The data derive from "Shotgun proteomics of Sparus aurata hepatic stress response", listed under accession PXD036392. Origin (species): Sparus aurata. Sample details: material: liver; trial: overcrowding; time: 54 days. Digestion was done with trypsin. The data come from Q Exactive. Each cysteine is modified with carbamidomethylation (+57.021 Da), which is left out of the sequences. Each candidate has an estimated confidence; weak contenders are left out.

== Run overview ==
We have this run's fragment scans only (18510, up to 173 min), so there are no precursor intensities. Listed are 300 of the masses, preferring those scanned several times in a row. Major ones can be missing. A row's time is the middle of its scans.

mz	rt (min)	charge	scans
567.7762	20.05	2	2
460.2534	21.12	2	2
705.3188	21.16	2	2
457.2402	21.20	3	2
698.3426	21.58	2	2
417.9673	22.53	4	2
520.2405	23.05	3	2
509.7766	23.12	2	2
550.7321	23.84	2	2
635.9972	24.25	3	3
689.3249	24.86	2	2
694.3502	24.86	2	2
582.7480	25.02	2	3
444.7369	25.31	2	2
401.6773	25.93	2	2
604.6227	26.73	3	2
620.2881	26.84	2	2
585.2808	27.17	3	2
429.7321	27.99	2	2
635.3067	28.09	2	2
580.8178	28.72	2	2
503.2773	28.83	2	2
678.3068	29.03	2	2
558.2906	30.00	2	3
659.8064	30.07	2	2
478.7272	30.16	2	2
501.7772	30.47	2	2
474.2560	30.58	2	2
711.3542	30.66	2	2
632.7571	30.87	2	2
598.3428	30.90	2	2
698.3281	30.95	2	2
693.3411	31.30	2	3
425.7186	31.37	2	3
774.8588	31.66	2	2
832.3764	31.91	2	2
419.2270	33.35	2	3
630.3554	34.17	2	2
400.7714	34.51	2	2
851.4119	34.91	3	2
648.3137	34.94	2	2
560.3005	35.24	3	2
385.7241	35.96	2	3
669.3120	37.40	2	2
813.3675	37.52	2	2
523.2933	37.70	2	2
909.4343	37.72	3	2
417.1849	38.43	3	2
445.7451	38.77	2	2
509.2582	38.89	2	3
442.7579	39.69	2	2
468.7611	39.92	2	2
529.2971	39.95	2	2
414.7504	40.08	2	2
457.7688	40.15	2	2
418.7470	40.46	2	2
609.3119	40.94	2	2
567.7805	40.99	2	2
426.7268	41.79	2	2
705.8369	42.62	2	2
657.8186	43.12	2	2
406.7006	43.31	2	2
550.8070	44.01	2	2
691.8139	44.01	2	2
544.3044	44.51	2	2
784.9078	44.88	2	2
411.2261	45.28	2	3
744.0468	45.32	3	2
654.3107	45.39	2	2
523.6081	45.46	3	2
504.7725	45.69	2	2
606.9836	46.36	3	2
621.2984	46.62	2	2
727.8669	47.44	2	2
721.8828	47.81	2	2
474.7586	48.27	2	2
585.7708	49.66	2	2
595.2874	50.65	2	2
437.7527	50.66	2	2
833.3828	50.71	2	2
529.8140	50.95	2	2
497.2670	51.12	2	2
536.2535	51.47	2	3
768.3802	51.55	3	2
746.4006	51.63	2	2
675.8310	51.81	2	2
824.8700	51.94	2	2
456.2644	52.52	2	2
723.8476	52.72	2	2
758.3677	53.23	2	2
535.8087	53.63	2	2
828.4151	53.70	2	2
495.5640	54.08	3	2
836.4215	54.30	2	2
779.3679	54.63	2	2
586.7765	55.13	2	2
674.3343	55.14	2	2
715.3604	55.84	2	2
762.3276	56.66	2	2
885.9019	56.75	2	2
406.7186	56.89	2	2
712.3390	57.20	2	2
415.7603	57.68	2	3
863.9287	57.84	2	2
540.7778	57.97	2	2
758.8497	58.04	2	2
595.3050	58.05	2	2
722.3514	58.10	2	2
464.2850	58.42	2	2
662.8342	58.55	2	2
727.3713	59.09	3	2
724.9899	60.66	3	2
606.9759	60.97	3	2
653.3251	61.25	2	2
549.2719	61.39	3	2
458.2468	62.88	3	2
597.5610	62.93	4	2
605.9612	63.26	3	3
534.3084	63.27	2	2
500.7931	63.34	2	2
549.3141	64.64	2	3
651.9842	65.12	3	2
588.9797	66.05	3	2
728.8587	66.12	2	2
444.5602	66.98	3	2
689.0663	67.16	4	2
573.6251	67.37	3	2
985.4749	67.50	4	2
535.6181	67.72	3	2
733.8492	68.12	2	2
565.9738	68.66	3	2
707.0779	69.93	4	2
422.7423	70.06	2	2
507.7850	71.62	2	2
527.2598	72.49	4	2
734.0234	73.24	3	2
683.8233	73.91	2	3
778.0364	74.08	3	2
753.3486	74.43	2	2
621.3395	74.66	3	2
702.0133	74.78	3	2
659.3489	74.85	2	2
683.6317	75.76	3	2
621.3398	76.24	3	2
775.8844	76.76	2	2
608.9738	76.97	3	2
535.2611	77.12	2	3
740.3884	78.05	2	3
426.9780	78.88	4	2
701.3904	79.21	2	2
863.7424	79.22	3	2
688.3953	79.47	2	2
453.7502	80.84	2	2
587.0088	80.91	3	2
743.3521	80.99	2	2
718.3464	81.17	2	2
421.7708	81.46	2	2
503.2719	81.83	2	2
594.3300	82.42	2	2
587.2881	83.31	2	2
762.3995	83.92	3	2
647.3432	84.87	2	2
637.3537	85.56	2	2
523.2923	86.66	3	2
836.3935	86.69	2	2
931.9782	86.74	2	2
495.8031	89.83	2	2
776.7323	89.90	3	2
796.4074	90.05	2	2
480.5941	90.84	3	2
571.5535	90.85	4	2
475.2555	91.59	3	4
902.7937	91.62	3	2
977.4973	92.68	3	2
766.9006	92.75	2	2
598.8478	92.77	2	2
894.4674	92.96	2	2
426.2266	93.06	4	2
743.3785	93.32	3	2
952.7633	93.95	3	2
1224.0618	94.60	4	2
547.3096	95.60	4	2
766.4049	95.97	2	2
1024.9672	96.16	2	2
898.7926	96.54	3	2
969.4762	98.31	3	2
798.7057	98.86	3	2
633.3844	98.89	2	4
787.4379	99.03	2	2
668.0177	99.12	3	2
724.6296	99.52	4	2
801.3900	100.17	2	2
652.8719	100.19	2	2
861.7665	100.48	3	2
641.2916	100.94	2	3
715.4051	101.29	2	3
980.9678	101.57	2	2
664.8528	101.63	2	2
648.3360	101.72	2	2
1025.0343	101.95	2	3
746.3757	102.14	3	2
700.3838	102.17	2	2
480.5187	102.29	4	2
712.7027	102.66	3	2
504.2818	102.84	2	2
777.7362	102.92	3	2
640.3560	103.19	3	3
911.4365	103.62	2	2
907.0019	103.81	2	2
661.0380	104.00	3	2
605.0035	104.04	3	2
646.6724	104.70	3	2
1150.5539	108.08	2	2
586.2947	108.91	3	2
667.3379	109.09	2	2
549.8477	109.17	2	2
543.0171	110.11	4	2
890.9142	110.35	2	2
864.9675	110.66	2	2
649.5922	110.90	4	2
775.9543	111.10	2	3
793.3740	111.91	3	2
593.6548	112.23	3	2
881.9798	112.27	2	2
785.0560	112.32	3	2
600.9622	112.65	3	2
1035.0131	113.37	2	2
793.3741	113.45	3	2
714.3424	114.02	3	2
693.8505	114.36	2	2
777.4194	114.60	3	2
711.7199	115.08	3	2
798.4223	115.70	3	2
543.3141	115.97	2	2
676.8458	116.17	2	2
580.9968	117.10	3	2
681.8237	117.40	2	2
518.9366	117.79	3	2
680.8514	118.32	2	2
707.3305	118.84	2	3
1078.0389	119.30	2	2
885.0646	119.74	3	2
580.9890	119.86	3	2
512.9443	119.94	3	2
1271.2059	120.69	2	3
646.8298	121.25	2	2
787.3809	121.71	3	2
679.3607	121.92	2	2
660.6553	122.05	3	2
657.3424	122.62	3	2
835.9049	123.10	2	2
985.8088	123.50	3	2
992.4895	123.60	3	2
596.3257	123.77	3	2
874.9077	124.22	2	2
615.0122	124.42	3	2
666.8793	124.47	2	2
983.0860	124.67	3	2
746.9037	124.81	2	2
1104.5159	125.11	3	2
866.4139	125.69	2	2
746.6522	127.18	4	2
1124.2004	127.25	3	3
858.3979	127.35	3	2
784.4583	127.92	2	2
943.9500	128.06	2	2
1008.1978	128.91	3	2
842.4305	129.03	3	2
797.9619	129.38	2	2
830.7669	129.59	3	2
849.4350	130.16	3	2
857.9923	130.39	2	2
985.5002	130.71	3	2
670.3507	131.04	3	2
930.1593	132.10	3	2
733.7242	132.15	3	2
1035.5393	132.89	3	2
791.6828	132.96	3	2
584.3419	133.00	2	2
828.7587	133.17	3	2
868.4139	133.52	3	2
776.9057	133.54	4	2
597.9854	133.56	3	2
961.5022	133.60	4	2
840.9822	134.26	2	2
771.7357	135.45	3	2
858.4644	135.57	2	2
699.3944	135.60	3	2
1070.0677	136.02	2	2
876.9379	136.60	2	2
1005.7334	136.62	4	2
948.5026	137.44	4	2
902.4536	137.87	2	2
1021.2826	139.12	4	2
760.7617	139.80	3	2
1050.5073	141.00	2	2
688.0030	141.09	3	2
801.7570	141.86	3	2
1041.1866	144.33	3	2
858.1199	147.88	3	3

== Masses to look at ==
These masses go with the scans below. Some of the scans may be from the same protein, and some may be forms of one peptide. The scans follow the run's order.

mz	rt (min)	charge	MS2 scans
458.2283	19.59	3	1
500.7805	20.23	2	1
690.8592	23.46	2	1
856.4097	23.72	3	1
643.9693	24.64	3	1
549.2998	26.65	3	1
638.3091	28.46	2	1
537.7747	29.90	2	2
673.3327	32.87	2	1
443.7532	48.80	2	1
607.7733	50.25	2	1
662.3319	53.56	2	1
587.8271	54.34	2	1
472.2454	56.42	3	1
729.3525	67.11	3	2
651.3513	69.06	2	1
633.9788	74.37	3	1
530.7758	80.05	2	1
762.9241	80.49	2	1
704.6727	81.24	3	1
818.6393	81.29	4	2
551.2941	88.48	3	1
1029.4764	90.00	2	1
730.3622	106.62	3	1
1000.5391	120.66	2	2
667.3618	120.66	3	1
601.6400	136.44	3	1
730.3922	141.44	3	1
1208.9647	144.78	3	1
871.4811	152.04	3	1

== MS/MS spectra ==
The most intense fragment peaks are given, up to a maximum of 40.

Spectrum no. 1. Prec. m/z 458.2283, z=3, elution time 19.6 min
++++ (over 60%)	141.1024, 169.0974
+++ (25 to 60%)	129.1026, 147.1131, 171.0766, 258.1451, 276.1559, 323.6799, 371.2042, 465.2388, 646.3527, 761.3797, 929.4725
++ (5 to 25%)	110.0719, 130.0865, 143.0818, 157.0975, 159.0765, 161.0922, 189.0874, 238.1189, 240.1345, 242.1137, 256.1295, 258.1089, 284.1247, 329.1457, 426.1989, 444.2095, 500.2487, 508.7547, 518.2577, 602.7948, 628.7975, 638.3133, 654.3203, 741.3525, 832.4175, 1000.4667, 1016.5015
Ions assigned: 147.1131 (y1 +K); 276.1559 (y2 +E); 646.3527 (y5 +VRD); 323.6799 (y5²⁺); 761.3797 (y6 +D); 832.4175 (y7 +A); 929.4725 (y8 +P); 465.2388 (y8²⁺); 1016.5015 (y9 +S); 508.7547 (y9²⁺); 602.7948 (y11²⁺ +ST); 638.3133 (y12²⁺ +A); 169.0974 (b2 +PA); 256.1295 (b3 +S); 444.2095 (b5 +TS); 129.1026 (y1-H2O); 130.0865 (y1-NH3); 258.1451 (y2-H2O); 238.1189 (b3-H2O); 426.1989 (b5-H2O); 141.1024 (a2); 159.0765 (internal AS); 161.0922 (internal ST-CO); 171.0766 (internal ST-H2O); 189.0874 (internal ST); 284.1247 (internal PAD); 371.2042 (internal DVR); 500.2487 (internal VRDE); 654.3203 (internal PADVRD)
Peptide: PASTSPADVRDEK (very strong)

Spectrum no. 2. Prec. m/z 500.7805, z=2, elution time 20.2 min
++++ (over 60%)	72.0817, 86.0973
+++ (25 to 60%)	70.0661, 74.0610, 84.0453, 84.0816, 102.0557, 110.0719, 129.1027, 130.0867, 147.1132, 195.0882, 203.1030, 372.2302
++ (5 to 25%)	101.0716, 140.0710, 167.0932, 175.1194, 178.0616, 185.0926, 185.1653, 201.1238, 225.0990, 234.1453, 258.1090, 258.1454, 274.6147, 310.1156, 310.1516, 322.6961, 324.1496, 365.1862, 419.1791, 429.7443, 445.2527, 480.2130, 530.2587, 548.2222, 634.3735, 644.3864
Ions assigned: 147.1132 (y1 +K); 234.1453 (y2 +S); 129.1027 (y1-H2O); 130.0867 (y1-NH3); 74.0610 (a1); 70.0661 (Imm-P); 84.0816 (Imm-K-NH3); 86.0973 (Imm-L/I)
Peptide: TGGIPARNSK (very weak)

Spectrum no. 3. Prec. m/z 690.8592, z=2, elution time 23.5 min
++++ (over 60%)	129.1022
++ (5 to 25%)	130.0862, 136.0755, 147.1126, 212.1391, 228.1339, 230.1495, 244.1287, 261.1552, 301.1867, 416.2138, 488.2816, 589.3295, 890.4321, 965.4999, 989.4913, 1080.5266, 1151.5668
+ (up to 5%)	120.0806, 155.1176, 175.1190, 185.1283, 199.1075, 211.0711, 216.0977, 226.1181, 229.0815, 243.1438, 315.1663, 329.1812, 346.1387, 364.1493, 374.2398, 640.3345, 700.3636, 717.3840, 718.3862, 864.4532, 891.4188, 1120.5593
Ions assigned: 147.1126 (y1 +K); 261.1552 (y2 +N); 374.2398 (y3 +I); 488.2816 (y4 +N); 589.3295 (y5 +T); 717.3840 (y6 +Q); 864.4532 (y7 +F); 965.4999 (y8 +T); 1080.5266 (y9 +D); 1151.5668 (y10 +A); 640.3345 (y11²⁺ +K); 230.1495 (b2 +TK); 301.1867 (b3 +A); 416.2138 (b4 +D); 1120.5593 (b10); 129.1022 (y1-H2O); 130.0862 (y1-NH3); 243.1438 (y2-H2O); 244.1287 (y2-NH3); 700.3636 (y6-NH3); 212.1391 (b2-H2O); 216.0977 (internal TN); 228.1339 (internal NI); 315.1663 (internal KAD); 329.1812 (internal TNI); 346.1387 (internal DTF-H2O); 364.1493 (internal DTF); 120.0806 (Imm-F)
Peptide: TKADTFQTNINK (very strong)

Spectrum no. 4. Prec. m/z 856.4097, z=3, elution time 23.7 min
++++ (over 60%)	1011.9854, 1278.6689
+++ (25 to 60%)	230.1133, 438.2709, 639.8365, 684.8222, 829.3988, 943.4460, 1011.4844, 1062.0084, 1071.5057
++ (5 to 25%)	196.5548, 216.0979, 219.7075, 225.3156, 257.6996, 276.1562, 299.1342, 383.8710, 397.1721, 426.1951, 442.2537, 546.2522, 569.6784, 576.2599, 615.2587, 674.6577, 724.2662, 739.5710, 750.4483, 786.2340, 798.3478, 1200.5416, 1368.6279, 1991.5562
Ions assigned: 438.2709 (y4); 750.4483 (y7 +KPS); 1278.6689 (y12); 639.8365 (y12²⁺); 1011.4844 (y19²⁺); 1062.0084 (y20²⁺ +T); 230.1133 (b3 +SAA); 546.2522 (b6 +SQT); 299.1342 (b4-H2O); 615.2587 (internal PSTEEA); 1011.9854 (y19²⁺ 13C)
Peptide: SAASQTPSTEEAEPSQSEKPSPPPK (strong)

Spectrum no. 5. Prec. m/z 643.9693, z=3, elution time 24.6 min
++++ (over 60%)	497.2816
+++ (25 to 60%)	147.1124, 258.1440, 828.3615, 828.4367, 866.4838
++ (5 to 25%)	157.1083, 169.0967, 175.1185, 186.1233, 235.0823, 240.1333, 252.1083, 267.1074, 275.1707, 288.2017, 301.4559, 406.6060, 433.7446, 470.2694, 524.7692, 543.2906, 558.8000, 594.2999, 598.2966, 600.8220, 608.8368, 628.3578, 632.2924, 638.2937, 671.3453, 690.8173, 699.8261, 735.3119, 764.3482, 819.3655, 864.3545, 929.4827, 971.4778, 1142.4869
Ions assigned: 147.1124 (y1 +K); 275.1707 (y2 +Q); 735.3119 (y6); 864.3545 (y7 +E); 628.3578 (b5); 828.4367 (b7 +AE); 929.4827 (b8 +T); 598.2966 (b10²⁺ +HE); 828.3615 (b14²⁺); 258.1440 (y2-NH3); 175.1185 (b3-H2O²⁺); 524.7692 (b9-H2O²⁺); 690.8173 (b12-NH3²⁺); 819.3655 (b14-H2O²⁺); 638.2937 (precursor-NH3³⁺); 543.2906 (internal PLNFA)
Peptide: RPLNFAETHESDEEQK (strong)

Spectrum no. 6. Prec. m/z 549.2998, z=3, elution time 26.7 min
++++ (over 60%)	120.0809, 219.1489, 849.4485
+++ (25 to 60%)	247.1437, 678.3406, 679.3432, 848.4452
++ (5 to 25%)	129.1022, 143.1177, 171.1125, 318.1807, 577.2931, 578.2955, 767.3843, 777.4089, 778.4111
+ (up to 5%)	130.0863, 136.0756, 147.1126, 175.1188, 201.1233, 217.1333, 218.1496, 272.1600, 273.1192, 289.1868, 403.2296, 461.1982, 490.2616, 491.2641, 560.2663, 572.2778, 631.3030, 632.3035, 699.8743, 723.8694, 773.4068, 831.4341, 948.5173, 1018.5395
Ions assigned: no ion series assigned
Peptide: unknown
Some peaks fit a peptide that may have been co-isolated: FVAVTSSNAAK (2+, m/z 547.80): 147.1126 (y1); 218.1496 (y2); 247.1437 (b2); 289.1868 (y3); 318.1807 (b3); 403.2296 (y4); 490.2616 (y5); 577.2931 (y6); 678.3406 (y7); 777.4089 (y8); 848.4452 (y9)

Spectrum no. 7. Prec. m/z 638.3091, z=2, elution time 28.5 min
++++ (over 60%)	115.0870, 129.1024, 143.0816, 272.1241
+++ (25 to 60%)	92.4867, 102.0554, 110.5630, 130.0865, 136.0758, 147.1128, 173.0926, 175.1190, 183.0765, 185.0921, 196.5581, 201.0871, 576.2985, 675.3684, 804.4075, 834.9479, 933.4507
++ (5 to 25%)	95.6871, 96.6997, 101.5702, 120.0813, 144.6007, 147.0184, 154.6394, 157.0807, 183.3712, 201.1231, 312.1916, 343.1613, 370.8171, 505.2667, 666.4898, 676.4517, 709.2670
Ions assigned: 147.1128 (y1 +K); 505.2667 (y5); 576.2985 (y6 +A); 675.3684 (y7 +V); 804.4075 (y8 +E); 933.4507 (y9 +E); 143.0816 (b2 +AA); 272.1241 (b3 +E); 343.1613 (b4 +A); 129.1024 (y1-H2O); 130.0865 (y1-NH3); 201.1231 (y2-NH3); 115.0870 (a2); 173.0926 (internal AT); 183.0765 (internal AE-H2O); 201.0871 (internal AE); 102.0554 (Imm-E)
Peptide: AAEAEEVATDAAK (very strong)

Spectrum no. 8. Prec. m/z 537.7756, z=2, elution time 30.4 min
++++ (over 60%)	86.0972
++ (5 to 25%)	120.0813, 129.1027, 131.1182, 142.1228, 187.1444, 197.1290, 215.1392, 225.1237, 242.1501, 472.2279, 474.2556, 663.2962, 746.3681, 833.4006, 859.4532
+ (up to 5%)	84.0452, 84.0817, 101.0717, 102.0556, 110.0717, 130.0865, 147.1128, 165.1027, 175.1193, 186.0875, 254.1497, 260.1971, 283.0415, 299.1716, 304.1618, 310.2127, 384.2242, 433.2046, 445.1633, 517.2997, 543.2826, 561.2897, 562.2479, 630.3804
Ions assigned: 175.1193 (y1 +R); 304.1618 (y2 +E); 433.2046 (y3 +E); 562.2479 (y4 +E); 663.2962 (y5 +T); 833.4006 (y7 +GL); 242.1501 (b2 +IQ); 299.1716 (b3 +G); 472.2279 (y8-H2O²⁺); 225.1237 (b2-NH3); 186.0875 (internal QG); 84.0452 (Imm-E-H2O); 86.0972 (Imm-L/I); 101.0717 (Imm-Q); 102.0556 (Imm-E)
Peptide: IQGLTEEER (very strong)
Further peaks fit a co-eluting peptide: ITIGQSPTEK (2+, m/z 537.30): 147.1128 (y1); 215.1392 (b2); 474.2556 (y4); 561.2897 (y5); 746.3681 (y7); 859.4532 (y8)

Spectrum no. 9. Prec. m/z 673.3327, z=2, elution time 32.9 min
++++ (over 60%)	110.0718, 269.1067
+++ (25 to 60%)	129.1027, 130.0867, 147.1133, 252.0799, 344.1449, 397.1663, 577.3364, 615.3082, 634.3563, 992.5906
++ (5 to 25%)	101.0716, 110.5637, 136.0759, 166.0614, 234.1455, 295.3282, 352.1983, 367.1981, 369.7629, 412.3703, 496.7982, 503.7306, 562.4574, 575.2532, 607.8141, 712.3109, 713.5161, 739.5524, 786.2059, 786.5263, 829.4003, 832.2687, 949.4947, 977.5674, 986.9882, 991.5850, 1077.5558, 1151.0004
Ions assigned: 147.1133 (y1 +K); 234.1455 (y2 +S); 577.3364 (y5 +PFV); 634.3563 (y6 +G); 949.4947 (y9 +SEV); 1077.5558 (y10 +Q); 607.8141 (y11²⁺ +H); 269.1067 (b2 +MH); 397.1663 (b3 +Q); 712.3109 (b6 +SEV); 129.1027 (y1-H2O); 130.0867 (y1-NH3); 101.0716 (Imm-Q); 110.0718 (Imm-H)
Peptide: MHQSEVGPFVSK (very strong)

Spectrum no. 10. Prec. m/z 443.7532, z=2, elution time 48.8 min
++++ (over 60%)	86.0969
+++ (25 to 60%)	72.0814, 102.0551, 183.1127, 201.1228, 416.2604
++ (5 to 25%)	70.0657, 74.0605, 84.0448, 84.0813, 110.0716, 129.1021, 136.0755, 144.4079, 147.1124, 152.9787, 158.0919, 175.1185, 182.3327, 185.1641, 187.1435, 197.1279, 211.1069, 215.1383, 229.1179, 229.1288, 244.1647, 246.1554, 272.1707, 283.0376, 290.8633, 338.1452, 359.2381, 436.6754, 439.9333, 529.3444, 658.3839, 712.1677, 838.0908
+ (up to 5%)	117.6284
Ions assigned: 175.1185 (y1 +R); 246.1554 (y2 +A); 359.2381 (y3 +I); 416.2604 (y4 +G); 529.3444 (y5 +L); 658.3839 (y6 +E); 229.1179 (b2 +EV); 158.0919 (y1-NH3); 229.1288 (y2-NH3); 211.1069 (b2-H2O); 102.0551 (a1); 201.1228 (a2); 72.0814 (Imm-V); 84.0448 (Imm-E-H2O); 86.0969 (Imm-L/I)
Peptide: EVELGIAR (very strong)

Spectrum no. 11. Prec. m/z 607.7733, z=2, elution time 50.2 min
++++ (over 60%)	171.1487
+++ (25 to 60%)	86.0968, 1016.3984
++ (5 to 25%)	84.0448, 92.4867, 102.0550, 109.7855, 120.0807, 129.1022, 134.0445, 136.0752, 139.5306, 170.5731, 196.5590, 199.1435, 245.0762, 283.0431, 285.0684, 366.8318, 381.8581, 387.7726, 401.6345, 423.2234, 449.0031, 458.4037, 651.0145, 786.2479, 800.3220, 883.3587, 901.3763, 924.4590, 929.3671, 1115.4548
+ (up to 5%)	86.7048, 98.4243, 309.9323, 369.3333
Ions assigned: 134.0445 (y1 +D); 285.0684 (y2 +E[Cation:Na]); 800.3220 (y7); 929.3671 (y8 +E); 1016.3984 (y9 +S); 199.1435 (b2 +VV); 171.1487 (a2); 84.0448 (Imm-E-H2O); 86.0968 (Imm-L/I); 102.0550 (Imm-E)
Peptide: VVSESSEVIED + a sodium ion in place of a proton (+21.982 Da) (site open) (strong)

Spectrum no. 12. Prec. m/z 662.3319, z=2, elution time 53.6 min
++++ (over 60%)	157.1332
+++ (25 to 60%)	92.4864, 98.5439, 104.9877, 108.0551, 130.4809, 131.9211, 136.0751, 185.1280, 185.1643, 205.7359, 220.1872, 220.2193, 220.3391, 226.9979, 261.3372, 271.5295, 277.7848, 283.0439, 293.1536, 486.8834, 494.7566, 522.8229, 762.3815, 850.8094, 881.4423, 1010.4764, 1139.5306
Ions assigned: 881.4423 (y7); 1010.4764 (y8 +E); 1139.5306 (y9 +E); 185.1280 (b2 +AL); 157.1332 (a2); 136.0751 (Imm-Y)
Peptide: ALEESYQNLTR (strong)

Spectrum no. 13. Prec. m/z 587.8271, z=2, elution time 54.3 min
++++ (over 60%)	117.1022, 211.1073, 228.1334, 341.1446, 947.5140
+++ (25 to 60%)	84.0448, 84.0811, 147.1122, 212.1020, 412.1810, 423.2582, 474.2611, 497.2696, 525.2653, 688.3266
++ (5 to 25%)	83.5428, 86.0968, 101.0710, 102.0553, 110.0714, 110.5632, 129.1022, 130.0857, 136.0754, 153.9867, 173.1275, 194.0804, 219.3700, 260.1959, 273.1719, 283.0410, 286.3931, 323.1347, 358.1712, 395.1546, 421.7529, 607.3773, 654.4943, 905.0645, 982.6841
Ions assigned: 147.1122 (y1 +K); 260.1959 (y2 +L); 423.2582 (y3 +Y); 607.3773 (y5 +AI); 947.5140 (y8 +PNE); 474.2611 (y8²⁺); 228.1334 (b2 +VQ); 129.1022 (y1-H2O); 130.0857 (y1-NH3); 211.1073 (b2-NH3); 323.1347 (internal PNE-H2O); 341.1446 (internal PNE); 412.1810 (internal PNEA); 525.2653 (internal PNEAI); 688.3266 (internal PNEAIY); 84.0448 (Imm-E-H2O); 84.0811 (Imm-K-NH3); 86.0968 (Imm-L/I); 101.0710 (Imm-Q); 102.0553 (Imm-E); 136.0754 (Imm-Y)
Peptide: VQPNEAIYLK (very strong)

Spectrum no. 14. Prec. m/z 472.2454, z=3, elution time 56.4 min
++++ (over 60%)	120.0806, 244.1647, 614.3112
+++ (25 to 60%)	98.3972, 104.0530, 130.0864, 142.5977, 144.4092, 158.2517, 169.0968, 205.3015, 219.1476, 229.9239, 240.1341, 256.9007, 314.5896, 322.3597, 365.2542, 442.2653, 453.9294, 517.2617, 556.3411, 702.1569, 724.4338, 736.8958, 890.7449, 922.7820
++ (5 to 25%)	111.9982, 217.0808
Ions assigned: 244.1647 (y2 +PK); 556.3411 (y5 +AIQ); 724.4338 (y7 +PA); 130.0864 (y1-NH3); 219.1476 (a2); 240.1341 (internal APA); 120.0806 (Imm-F)
Peptide: FVDEEAPAAIQPK (strong)

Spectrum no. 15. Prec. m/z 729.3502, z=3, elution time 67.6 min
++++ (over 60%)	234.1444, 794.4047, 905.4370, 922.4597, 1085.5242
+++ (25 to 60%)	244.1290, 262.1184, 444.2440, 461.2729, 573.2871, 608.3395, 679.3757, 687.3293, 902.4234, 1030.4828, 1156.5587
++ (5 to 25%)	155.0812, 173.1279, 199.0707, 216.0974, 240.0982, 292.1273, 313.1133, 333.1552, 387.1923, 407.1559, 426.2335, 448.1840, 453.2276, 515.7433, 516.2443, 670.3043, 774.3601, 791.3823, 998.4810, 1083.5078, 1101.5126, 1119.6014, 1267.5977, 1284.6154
Ions assigned: 234.1444 (y2 +SK); 461.2729 (y4 +NI); 608.3395 (y5 +F); 679.3757 (y6 +A); 794.4047 (y7 +D); 922.4597 (y8 +Q); 1085.5242 (y9 +Y); 1156.5587 (y10 +A); 1284.6154 (y11 +Q); 244.1290 (b2 +KD); 444.2440 (b4 +TV); 573.2871 (b5 +E); 687.3293 (b6 +N); 774.3601 (b7 +S); 902.4234 (b8 +Q); 1030.4828 (b9 +Q); 515.7433 (b9²⁺); 1101.5126 (b10 +A); 905.4370 (y8-NH3); 1267.5977 (y11-NH3); 426.2335 (b4-H2O); 670.3043 (b6-NH3); 1083.5078 (b10-H2O); 216.0974 (internal SQ); 262.1184 (internal FN); 292.1273 (internal YQ); 333.1552 (internal AFN); 407.1559 (internal YQD); 448.1840 (internal DAFN)
Peptide: KDTVENSQQAYQDAFNISK (very strong)

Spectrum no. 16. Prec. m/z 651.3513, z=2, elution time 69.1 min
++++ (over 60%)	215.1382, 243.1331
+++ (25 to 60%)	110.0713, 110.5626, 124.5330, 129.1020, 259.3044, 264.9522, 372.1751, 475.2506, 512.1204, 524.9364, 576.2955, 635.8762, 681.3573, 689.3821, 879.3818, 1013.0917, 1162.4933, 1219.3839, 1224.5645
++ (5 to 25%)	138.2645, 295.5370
Ions assigned: 475.2506 (y4); 576.2955 (y5 +T); 689.3821 (y6 +L); 243.1331 (b2 +IE); 372.1751 (b3 +E); 129.1020 (y1-H2O); 215.1382 (a2)
Peptide: IEELQLTVNDK (very strong)

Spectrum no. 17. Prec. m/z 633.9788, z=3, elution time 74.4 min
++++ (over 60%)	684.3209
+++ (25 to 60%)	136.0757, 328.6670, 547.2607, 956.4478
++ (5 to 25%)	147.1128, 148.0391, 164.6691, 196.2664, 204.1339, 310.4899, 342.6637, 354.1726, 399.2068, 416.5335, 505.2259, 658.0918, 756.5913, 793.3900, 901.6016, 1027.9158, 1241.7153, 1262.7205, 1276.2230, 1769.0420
Ions assigned: 147.1128 (y1 +K); 204.1339 (y2 +G); 793.3900 (y8); 956.4478 (y9 +Y); 547.2607 (b4); 684.3209 (b5 +H); 342.6637 (b5²⁺); 399.2068 (b6²⁺ +I); 136.0757 (Imm-Y)
Peptide: QRFDHIFYTGNSMVGK (strong)

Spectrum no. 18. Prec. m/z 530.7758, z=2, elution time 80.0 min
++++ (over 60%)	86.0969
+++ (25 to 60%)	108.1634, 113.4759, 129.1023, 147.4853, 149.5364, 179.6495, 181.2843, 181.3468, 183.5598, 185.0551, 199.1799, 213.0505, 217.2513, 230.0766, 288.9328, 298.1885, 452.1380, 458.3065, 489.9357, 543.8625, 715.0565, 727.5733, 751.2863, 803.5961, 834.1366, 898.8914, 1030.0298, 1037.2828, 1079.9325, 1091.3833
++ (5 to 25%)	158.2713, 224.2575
Ions assigned: 458.3065 (y4); 230.0766 (b2 +DN); 213.0505 (b2-NH3); 86.0969 (Imm-L/I)
Peptide: DNEMLVLAR (strong)

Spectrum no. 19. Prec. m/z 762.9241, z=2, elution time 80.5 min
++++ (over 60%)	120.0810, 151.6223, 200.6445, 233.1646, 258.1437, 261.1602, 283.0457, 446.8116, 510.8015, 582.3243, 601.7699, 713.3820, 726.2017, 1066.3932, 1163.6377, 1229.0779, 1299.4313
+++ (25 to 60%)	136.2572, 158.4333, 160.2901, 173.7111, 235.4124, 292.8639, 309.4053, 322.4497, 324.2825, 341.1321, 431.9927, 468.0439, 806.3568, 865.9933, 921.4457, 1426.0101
Ions assigned: 1163.6377 (y10); 582.3243 (y10²⁺); 261.1602 (b2 +IF); 258.1437 (y2-H2O); 233.1646 (a2); 120.0810 (Imm-F)
Peptide: IFTPLLHQVEAEK (weak)

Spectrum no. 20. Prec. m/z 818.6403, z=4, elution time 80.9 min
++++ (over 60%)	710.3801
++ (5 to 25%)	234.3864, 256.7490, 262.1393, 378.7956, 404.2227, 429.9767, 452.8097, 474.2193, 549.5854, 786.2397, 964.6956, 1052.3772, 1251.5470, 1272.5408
Ions assigned: 262.1393 (y2 +DK); 474.2193 (y4 +PD); 1251.5470 (y11); 710.3801 (b6); 404.2227 (b7²⁺ +P)
Peptide: RVEPLDPPEGSSPGEQVFVEGYENGKPDDK (weak)

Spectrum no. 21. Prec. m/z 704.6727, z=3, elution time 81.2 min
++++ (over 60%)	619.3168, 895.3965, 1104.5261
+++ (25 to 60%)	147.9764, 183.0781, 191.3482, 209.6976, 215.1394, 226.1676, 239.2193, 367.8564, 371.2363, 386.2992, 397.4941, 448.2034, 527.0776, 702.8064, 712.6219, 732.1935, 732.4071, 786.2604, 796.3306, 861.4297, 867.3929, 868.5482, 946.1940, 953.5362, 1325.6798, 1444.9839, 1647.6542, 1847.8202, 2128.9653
Ions assigned: 619.3168 (y5); 732.4071 (y6 +L); 1104.5261 (y10); 796.3306 (b8); 895.3965 (b9 +V); 448.2034 (b9²⁺)
Peptide: AHDRDGSGVIGADELPEAFR (strong)

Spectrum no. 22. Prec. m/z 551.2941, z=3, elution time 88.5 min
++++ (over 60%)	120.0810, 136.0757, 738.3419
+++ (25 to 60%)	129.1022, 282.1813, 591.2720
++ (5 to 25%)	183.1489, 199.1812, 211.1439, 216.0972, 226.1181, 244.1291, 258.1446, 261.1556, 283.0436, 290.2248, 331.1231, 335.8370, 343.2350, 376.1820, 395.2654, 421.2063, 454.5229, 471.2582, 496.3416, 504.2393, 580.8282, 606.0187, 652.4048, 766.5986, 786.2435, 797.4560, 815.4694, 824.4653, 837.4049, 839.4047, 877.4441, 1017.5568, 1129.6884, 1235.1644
Ions assigned: 261.1556 (y2 +NK); 376.1820 (y3 +D); 504.2393 (y4 +Q); 591.2720 (y5 +S); 738.3419 (y6 +F); 837.4049 (y7 +V); 258.1446 (b2 +EK); 652.4048 (b6); 815.4694 (b7 +Y); 129.1022 (y1-H2O); 244.1291 (y2-NH3); 797.4560 (b7-H2O); 183.1489 (internal PL-CO); 211.1439 (internal PL); 216.0972 (internal SQ); 282.1813 (internal PLA); 331.1231 (internal SQD); 395.2654 (internal PLAL); 120.0810 (Imm-F); 136.0757 (Imm-Y)
Peptide: EKPLALYVFSQDNK (very strong)

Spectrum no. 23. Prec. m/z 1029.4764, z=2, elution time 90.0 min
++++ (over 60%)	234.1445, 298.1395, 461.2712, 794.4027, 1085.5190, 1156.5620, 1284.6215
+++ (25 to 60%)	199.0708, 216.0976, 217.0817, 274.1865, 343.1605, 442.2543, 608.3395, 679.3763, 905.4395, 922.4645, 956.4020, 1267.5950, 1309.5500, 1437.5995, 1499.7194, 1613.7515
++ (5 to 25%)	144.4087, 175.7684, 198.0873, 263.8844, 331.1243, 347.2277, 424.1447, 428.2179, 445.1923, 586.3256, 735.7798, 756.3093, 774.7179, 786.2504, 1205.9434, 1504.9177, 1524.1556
Compared with scan 15, this peptide measures about 128.09 Da lighter. The peaks in common include scan 15's y4, y5, y6, y7, y8, y9, y10 and y11. Shifted by that mass: scan 15's b5 to 445.1923 (b4 here).
Ions assigned: 234.1445 (y2 +SK); 347.2277 (y3 +I); 461.2712 (y4 +N); 608.3395 (y5 +F); 679.3763 (y6 +A); 794.4027 (y7 +D); 922.4645 (y8 +Q); 1085.5190 (y9 +Y); 1156.5620 (y10 +A); 1284.6215 (y11 +Q); 1499.7194 (y13 +SQ); 1613.7515 (y14 +N); 217.0817 (b2 +DT); 445.1923 (b4 +VE); 905.4395 (y8-NH3); 1267.5950 (y11-NH3); 199.0708 (b2-H2O); 298.1395 (b3-H2O); 756.3093 (b7-H2O); 956.4020 (b9-NH3); 198.0873 (internal SQ-H2O); 216.0976 (internal SQ); 331.1243 (internal ENS); 343.1605 (internal VEN)
Peptide: DTVENSQQAYQDAFNISK (very strong)

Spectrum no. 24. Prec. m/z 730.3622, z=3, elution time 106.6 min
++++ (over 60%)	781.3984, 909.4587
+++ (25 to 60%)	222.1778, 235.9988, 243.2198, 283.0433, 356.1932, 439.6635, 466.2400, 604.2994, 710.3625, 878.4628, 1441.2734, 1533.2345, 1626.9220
Ions assigned: 466.2400 (y3 +YQR); 710.3625 (y5 +LM); 781.3984 (y6 +A); 909.4587 (y7 +Q); 356.1932 (internal GNAL)
Peptide: SQGNALIPDSPAEQALMYQR (weak)

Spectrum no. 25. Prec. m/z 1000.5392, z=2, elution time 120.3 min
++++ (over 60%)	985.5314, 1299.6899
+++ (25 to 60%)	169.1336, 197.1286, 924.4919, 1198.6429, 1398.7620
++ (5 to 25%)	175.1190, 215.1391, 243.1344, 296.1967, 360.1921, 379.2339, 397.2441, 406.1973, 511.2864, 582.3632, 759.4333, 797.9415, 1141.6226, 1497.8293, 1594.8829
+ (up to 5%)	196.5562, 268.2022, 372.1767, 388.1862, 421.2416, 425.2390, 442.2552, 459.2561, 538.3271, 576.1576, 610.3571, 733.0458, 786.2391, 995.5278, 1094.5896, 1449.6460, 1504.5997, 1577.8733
Ions assigned: 175.1190 (y1 +R); 759.4333 (y6); 985.5314 (y8 +PE); 1141.6226 (y10 +GV); 1198.6429 (y11 +G); 1299.6899 (y12 +T); 1398.7620 (y13 +V); 1497.8293 (y14 +V); 1594.8829 (y15 +P); 797.9415 (y15²⁺); 243.1344 (b2 +EL); 406.1973 (b3 +Y); 388.1862 (b3-H2O); 1094.5896 (b11-H2O); 215.1391 (a2); 169.1336 (internal PV-CO); 197.1286 (internal PV); 296.1967 (internal PVV); 360.1921 (internal YPV); 397.2441 (internal PVVT); 511.2864 (internal PVVTGG)
Peptide: ELYPVVTGGVPETQELLR (very strong)

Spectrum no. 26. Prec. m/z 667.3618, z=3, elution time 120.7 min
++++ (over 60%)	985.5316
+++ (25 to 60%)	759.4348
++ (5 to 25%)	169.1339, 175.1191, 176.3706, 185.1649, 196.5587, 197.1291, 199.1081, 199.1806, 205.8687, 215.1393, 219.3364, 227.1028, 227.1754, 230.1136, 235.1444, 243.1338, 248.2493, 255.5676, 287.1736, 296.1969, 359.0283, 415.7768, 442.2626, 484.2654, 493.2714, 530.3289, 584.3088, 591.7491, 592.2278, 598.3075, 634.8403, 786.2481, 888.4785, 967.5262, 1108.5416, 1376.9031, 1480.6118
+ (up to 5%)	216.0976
The same neutral mass as scan 25, in a different charge state and at about the same time. Recurring here: scan 25's b2, y1, y6 and y8.
Ions assigned: 175.1191 (y1 +R); 530.3289 (y4 +ELL); 759.4348 (y6 +TQ); 888.4785 (y7 +E); 985.5316 (y8 +P); 493.2714 (y8²⁺); 243.1338 (b2 +EL); 967.5262 (y8-H2O); 484.2654 (y8-H2O²⁺); 584.3088 (b5-H2O); 215.1393 (a2); 169.1339 (internal PV-CO); 197.1291 (internal PV); 199.1081 (internal PE-CO); 199.1806 (internal LL-CO); 216.0976 (internal TGG); 227.1028 (internal PE); 227.1754 (internal LL); 230.1136 (internal TQ); 296.1969 (internal PVV)
Peptide: ELYPVVTGGVPETQELLR (strong)

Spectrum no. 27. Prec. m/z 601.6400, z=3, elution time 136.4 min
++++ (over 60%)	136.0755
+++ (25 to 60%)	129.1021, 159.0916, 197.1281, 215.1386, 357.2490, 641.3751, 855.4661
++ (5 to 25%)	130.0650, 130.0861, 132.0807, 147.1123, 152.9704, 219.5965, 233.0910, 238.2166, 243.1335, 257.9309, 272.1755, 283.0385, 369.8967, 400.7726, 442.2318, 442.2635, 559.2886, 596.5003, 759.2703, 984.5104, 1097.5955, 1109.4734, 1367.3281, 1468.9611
Ions assigned: 147.1123 (y1 +K); 357.2490 (y3 +PL); 641.3751 (y5 +FH); 855.4661 (y7 +VD); 984.5104 (y8 +E); 1097.5955 (y9 +L); 243.1335 (b2 +EL); 129.1021 (y1-H2O); 130.0861 (y1-NH3); 215.1386 (a2); 136.0755 (Imm-Y); 159.0916 (Imm-W)
Peptide: ELYNWLEVDFHPLK (very strong)

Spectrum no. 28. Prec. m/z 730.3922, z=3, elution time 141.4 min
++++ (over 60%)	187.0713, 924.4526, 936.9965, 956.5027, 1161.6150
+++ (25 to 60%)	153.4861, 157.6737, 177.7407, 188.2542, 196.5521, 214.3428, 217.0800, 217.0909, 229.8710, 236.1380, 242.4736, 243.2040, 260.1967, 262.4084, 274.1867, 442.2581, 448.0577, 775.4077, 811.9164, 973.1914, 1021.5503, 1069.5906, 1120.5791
Ions assigned: 260.1967 (y2 +LK); 956.5027 (y8); 1069.5906 (y9 +L); 1021.5503 (y18²⁺); 924.4526 (b8); 1120.5791 (b10 +PV)
Peptide: FGLSAERYPVLGEYYALLK (strong)

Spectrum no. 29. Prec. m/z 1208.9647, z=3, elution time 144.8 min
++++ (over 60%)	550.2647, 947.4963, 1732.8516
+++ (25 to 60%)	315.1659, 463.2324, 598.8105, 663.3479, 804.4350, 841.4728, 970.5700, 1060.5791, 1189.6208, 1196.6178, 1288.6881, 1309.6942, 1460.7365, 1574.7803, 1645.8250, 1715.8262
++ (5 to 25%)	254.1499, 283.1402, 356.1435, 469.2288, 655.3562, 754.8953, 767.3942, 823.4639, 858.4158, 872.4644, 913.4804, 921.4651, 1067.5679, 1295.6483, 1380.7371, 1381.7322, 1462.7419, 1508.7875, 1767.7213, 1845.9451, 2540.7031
Ions assigned: 463.2324 (y4); 550.2647 (y5 +S); 663.3479 (y6 +I); 947.4963 (y9 +GNI); 1060.5791 (y10 +I); 1189.6208 (y11 +E); 1288.6881 (y12 +V); 1460.7365 (y14 +GD); 1574.7803 (y15 +N); 1645.8250 (y16 +A); 1732.8516 (y17 +S); 1845.9451 (y18 +I); 315.1659 (b3 +NLS); 841.4728 (b8); 1067.5679 (b10 +PE); 1196.6178 (b11 +E); 598.8105 (b11²⁺); 1309.6942 (b12 +I); 655.3562 (b12²⁺); 1380.7371 (b13 +A); 1508.7875 (b14 +Q); 754.8953 (b14²⁺); 804.4350 (b15²⁺ +V); 872.4644 (y8-H2O); 1715.8262 (y17-NH3); 858.4158 (y17-NH3²⁺); 823.4639 (b8-H2O); 356.1435 (internal PEE); 469.2288 (internal PEEI); 1381.7322 (b13 13C)
Peptide: NLSKPVTTPEEIAQVATISANGDVEIGNIISNAMK (very strong)

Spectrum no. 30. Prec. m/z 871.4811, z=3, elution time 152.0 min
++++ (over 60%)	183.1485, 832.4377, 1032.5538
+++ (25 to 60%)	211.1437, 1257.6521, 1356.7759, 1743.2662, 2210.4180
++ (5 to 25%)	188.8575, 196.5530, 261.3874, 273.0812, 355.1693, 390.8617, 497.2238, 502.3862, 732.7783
Ions assigned: 832.4377 (y8); 1032.5538 (y10 +SI); 1257.6521 (b11)
Peptide: VMQEEIFGPLLPILSIGSLDEAIK (weak)

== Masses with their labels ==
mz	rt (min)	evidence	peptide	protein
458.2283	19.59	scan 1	PASTSPADVRDEK	G6PD
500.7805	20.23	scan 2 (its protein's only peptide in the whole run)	TGGIPARNSK (only a guess)	Phosphatidylinositol-4-phosphate 5-kinase, type I, alpha, a (A0A671VZU5), if the peptide is right (rests on one peptide)
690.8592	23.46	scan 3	TKADTFQTNINK	PSME2
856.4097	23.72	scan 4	SAASQTPSTEEAEPSQSEKPSPPPK	ATAD3A
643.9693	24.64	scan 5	RPLNFAETHESDEEQK	a variant or close relative of capns1a
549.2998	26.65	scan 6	unknown	-
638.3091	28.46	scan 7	AAEAEEVATDAAK	ATAD3A
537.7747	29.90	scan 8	IQGLTEEER	PCBD1
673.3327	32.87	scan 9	MHQSEVGPFVSK	AUH
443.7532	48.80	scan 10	EVELGIAR	aldh16a1
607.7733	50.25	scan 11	VVSESSEVIED, carrying a sodium ion in place of a proton (+21.982 Da) at an undetermined site	Cytoskeletal type II keratin 8 (A0A1S6JYS2)
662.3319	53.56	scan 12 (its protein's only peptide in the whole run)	ALEESYQNLTR	ABI1 (rests on one peptide)
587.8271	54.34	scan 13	VQPNEAIYLK	G6PD
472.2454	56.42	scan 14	FVDEEAPAAIQPK	RPN2
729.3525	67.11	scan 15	KDTVENSQQAYQDAFNISK	YWHAB
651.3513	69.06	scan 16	IEELQLTVNDK	PSMC5
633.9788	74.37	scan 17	QRFDHIFYTGNSMVGK	aldh3a2b
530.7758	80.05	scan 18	DNEMLVLAR	SSB
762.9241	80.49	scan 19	IFTPLLHQVEAEK (uncertain)	G6PD, if the peptide is right
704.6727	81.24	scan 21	AHDRDGSGVIGADELPEAFR	capns1a
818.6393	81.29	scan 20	RVEPLDPPEGSSPGEQVFVEGYENGKPDDK (uncertain)	YARS1, if the peptide is right
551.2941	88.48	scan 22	EKPLALYVFSQDNK	aldh3a2b
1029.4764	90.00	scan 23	DTVENSQQAYQDAFNISK	YWHAB
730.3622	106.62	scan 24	SQGNALIPDSPAEQALMYQR (uncertain)	Glutathione S-transferase rho (A0A671U177), if the peptide is right
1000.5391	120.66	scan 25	ELYPVVTGGVPETQELLR	aldh3a2b
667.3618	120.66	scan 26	ELYPVVTGGVPETQELLR	aldh3a2b
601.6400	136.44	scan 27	ELYNWLEVDFHPLK	EIF3A
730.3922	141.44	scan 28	FGLSAERYPVLGEYYALLK	Glutathione S-transferase rho (A0A671U177)
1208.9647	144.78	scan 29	NLSKPVTTPEEIAQVATISANGDVEIGNIISNAMK	HSPD1
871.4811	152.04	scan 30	VMQEEIFGPLLPILSIGSLDEAIK (uncertain)	aldh3a2b, if the peptide is right

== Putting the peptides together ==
- Scans 1 and 13: 2 peptides of Glucose-6-phosphate 1-dehydrogenase (G6PD, A0A671XWC8). These scans cover residues 301-313 and 419-428 of its 540 residues. Scan 19 may belong here too.
- Scans 4 and 7: 2 peptides of ATPase family AAA domain containing 3A (ATAD3A, A0A671VQ31). These scans cover residues 795-807 and 1083-1107 of its 1112 residues.
- Scans 5 and 21: 2 peptides of Calpain small 1a (capns1a, U5YQT2) or of its close relatives.
- Scans 15 and 23: 2 peptides of Tyrosine 3-monooxygenase/tryptophan 5-monooxygenase activation protein beta (YWHAB, A0A671UQC4). These scans cover residues 139-157 of its 244 residues.
- Scans 17, 22, 25 and 26: 3 peptides of Aldehyde dehydrogenase (aldh3a2b, A0A671W9Z7). These scans cover residues 161-194 and 359-372 of its 507 residues. Scan 30 may belong here too.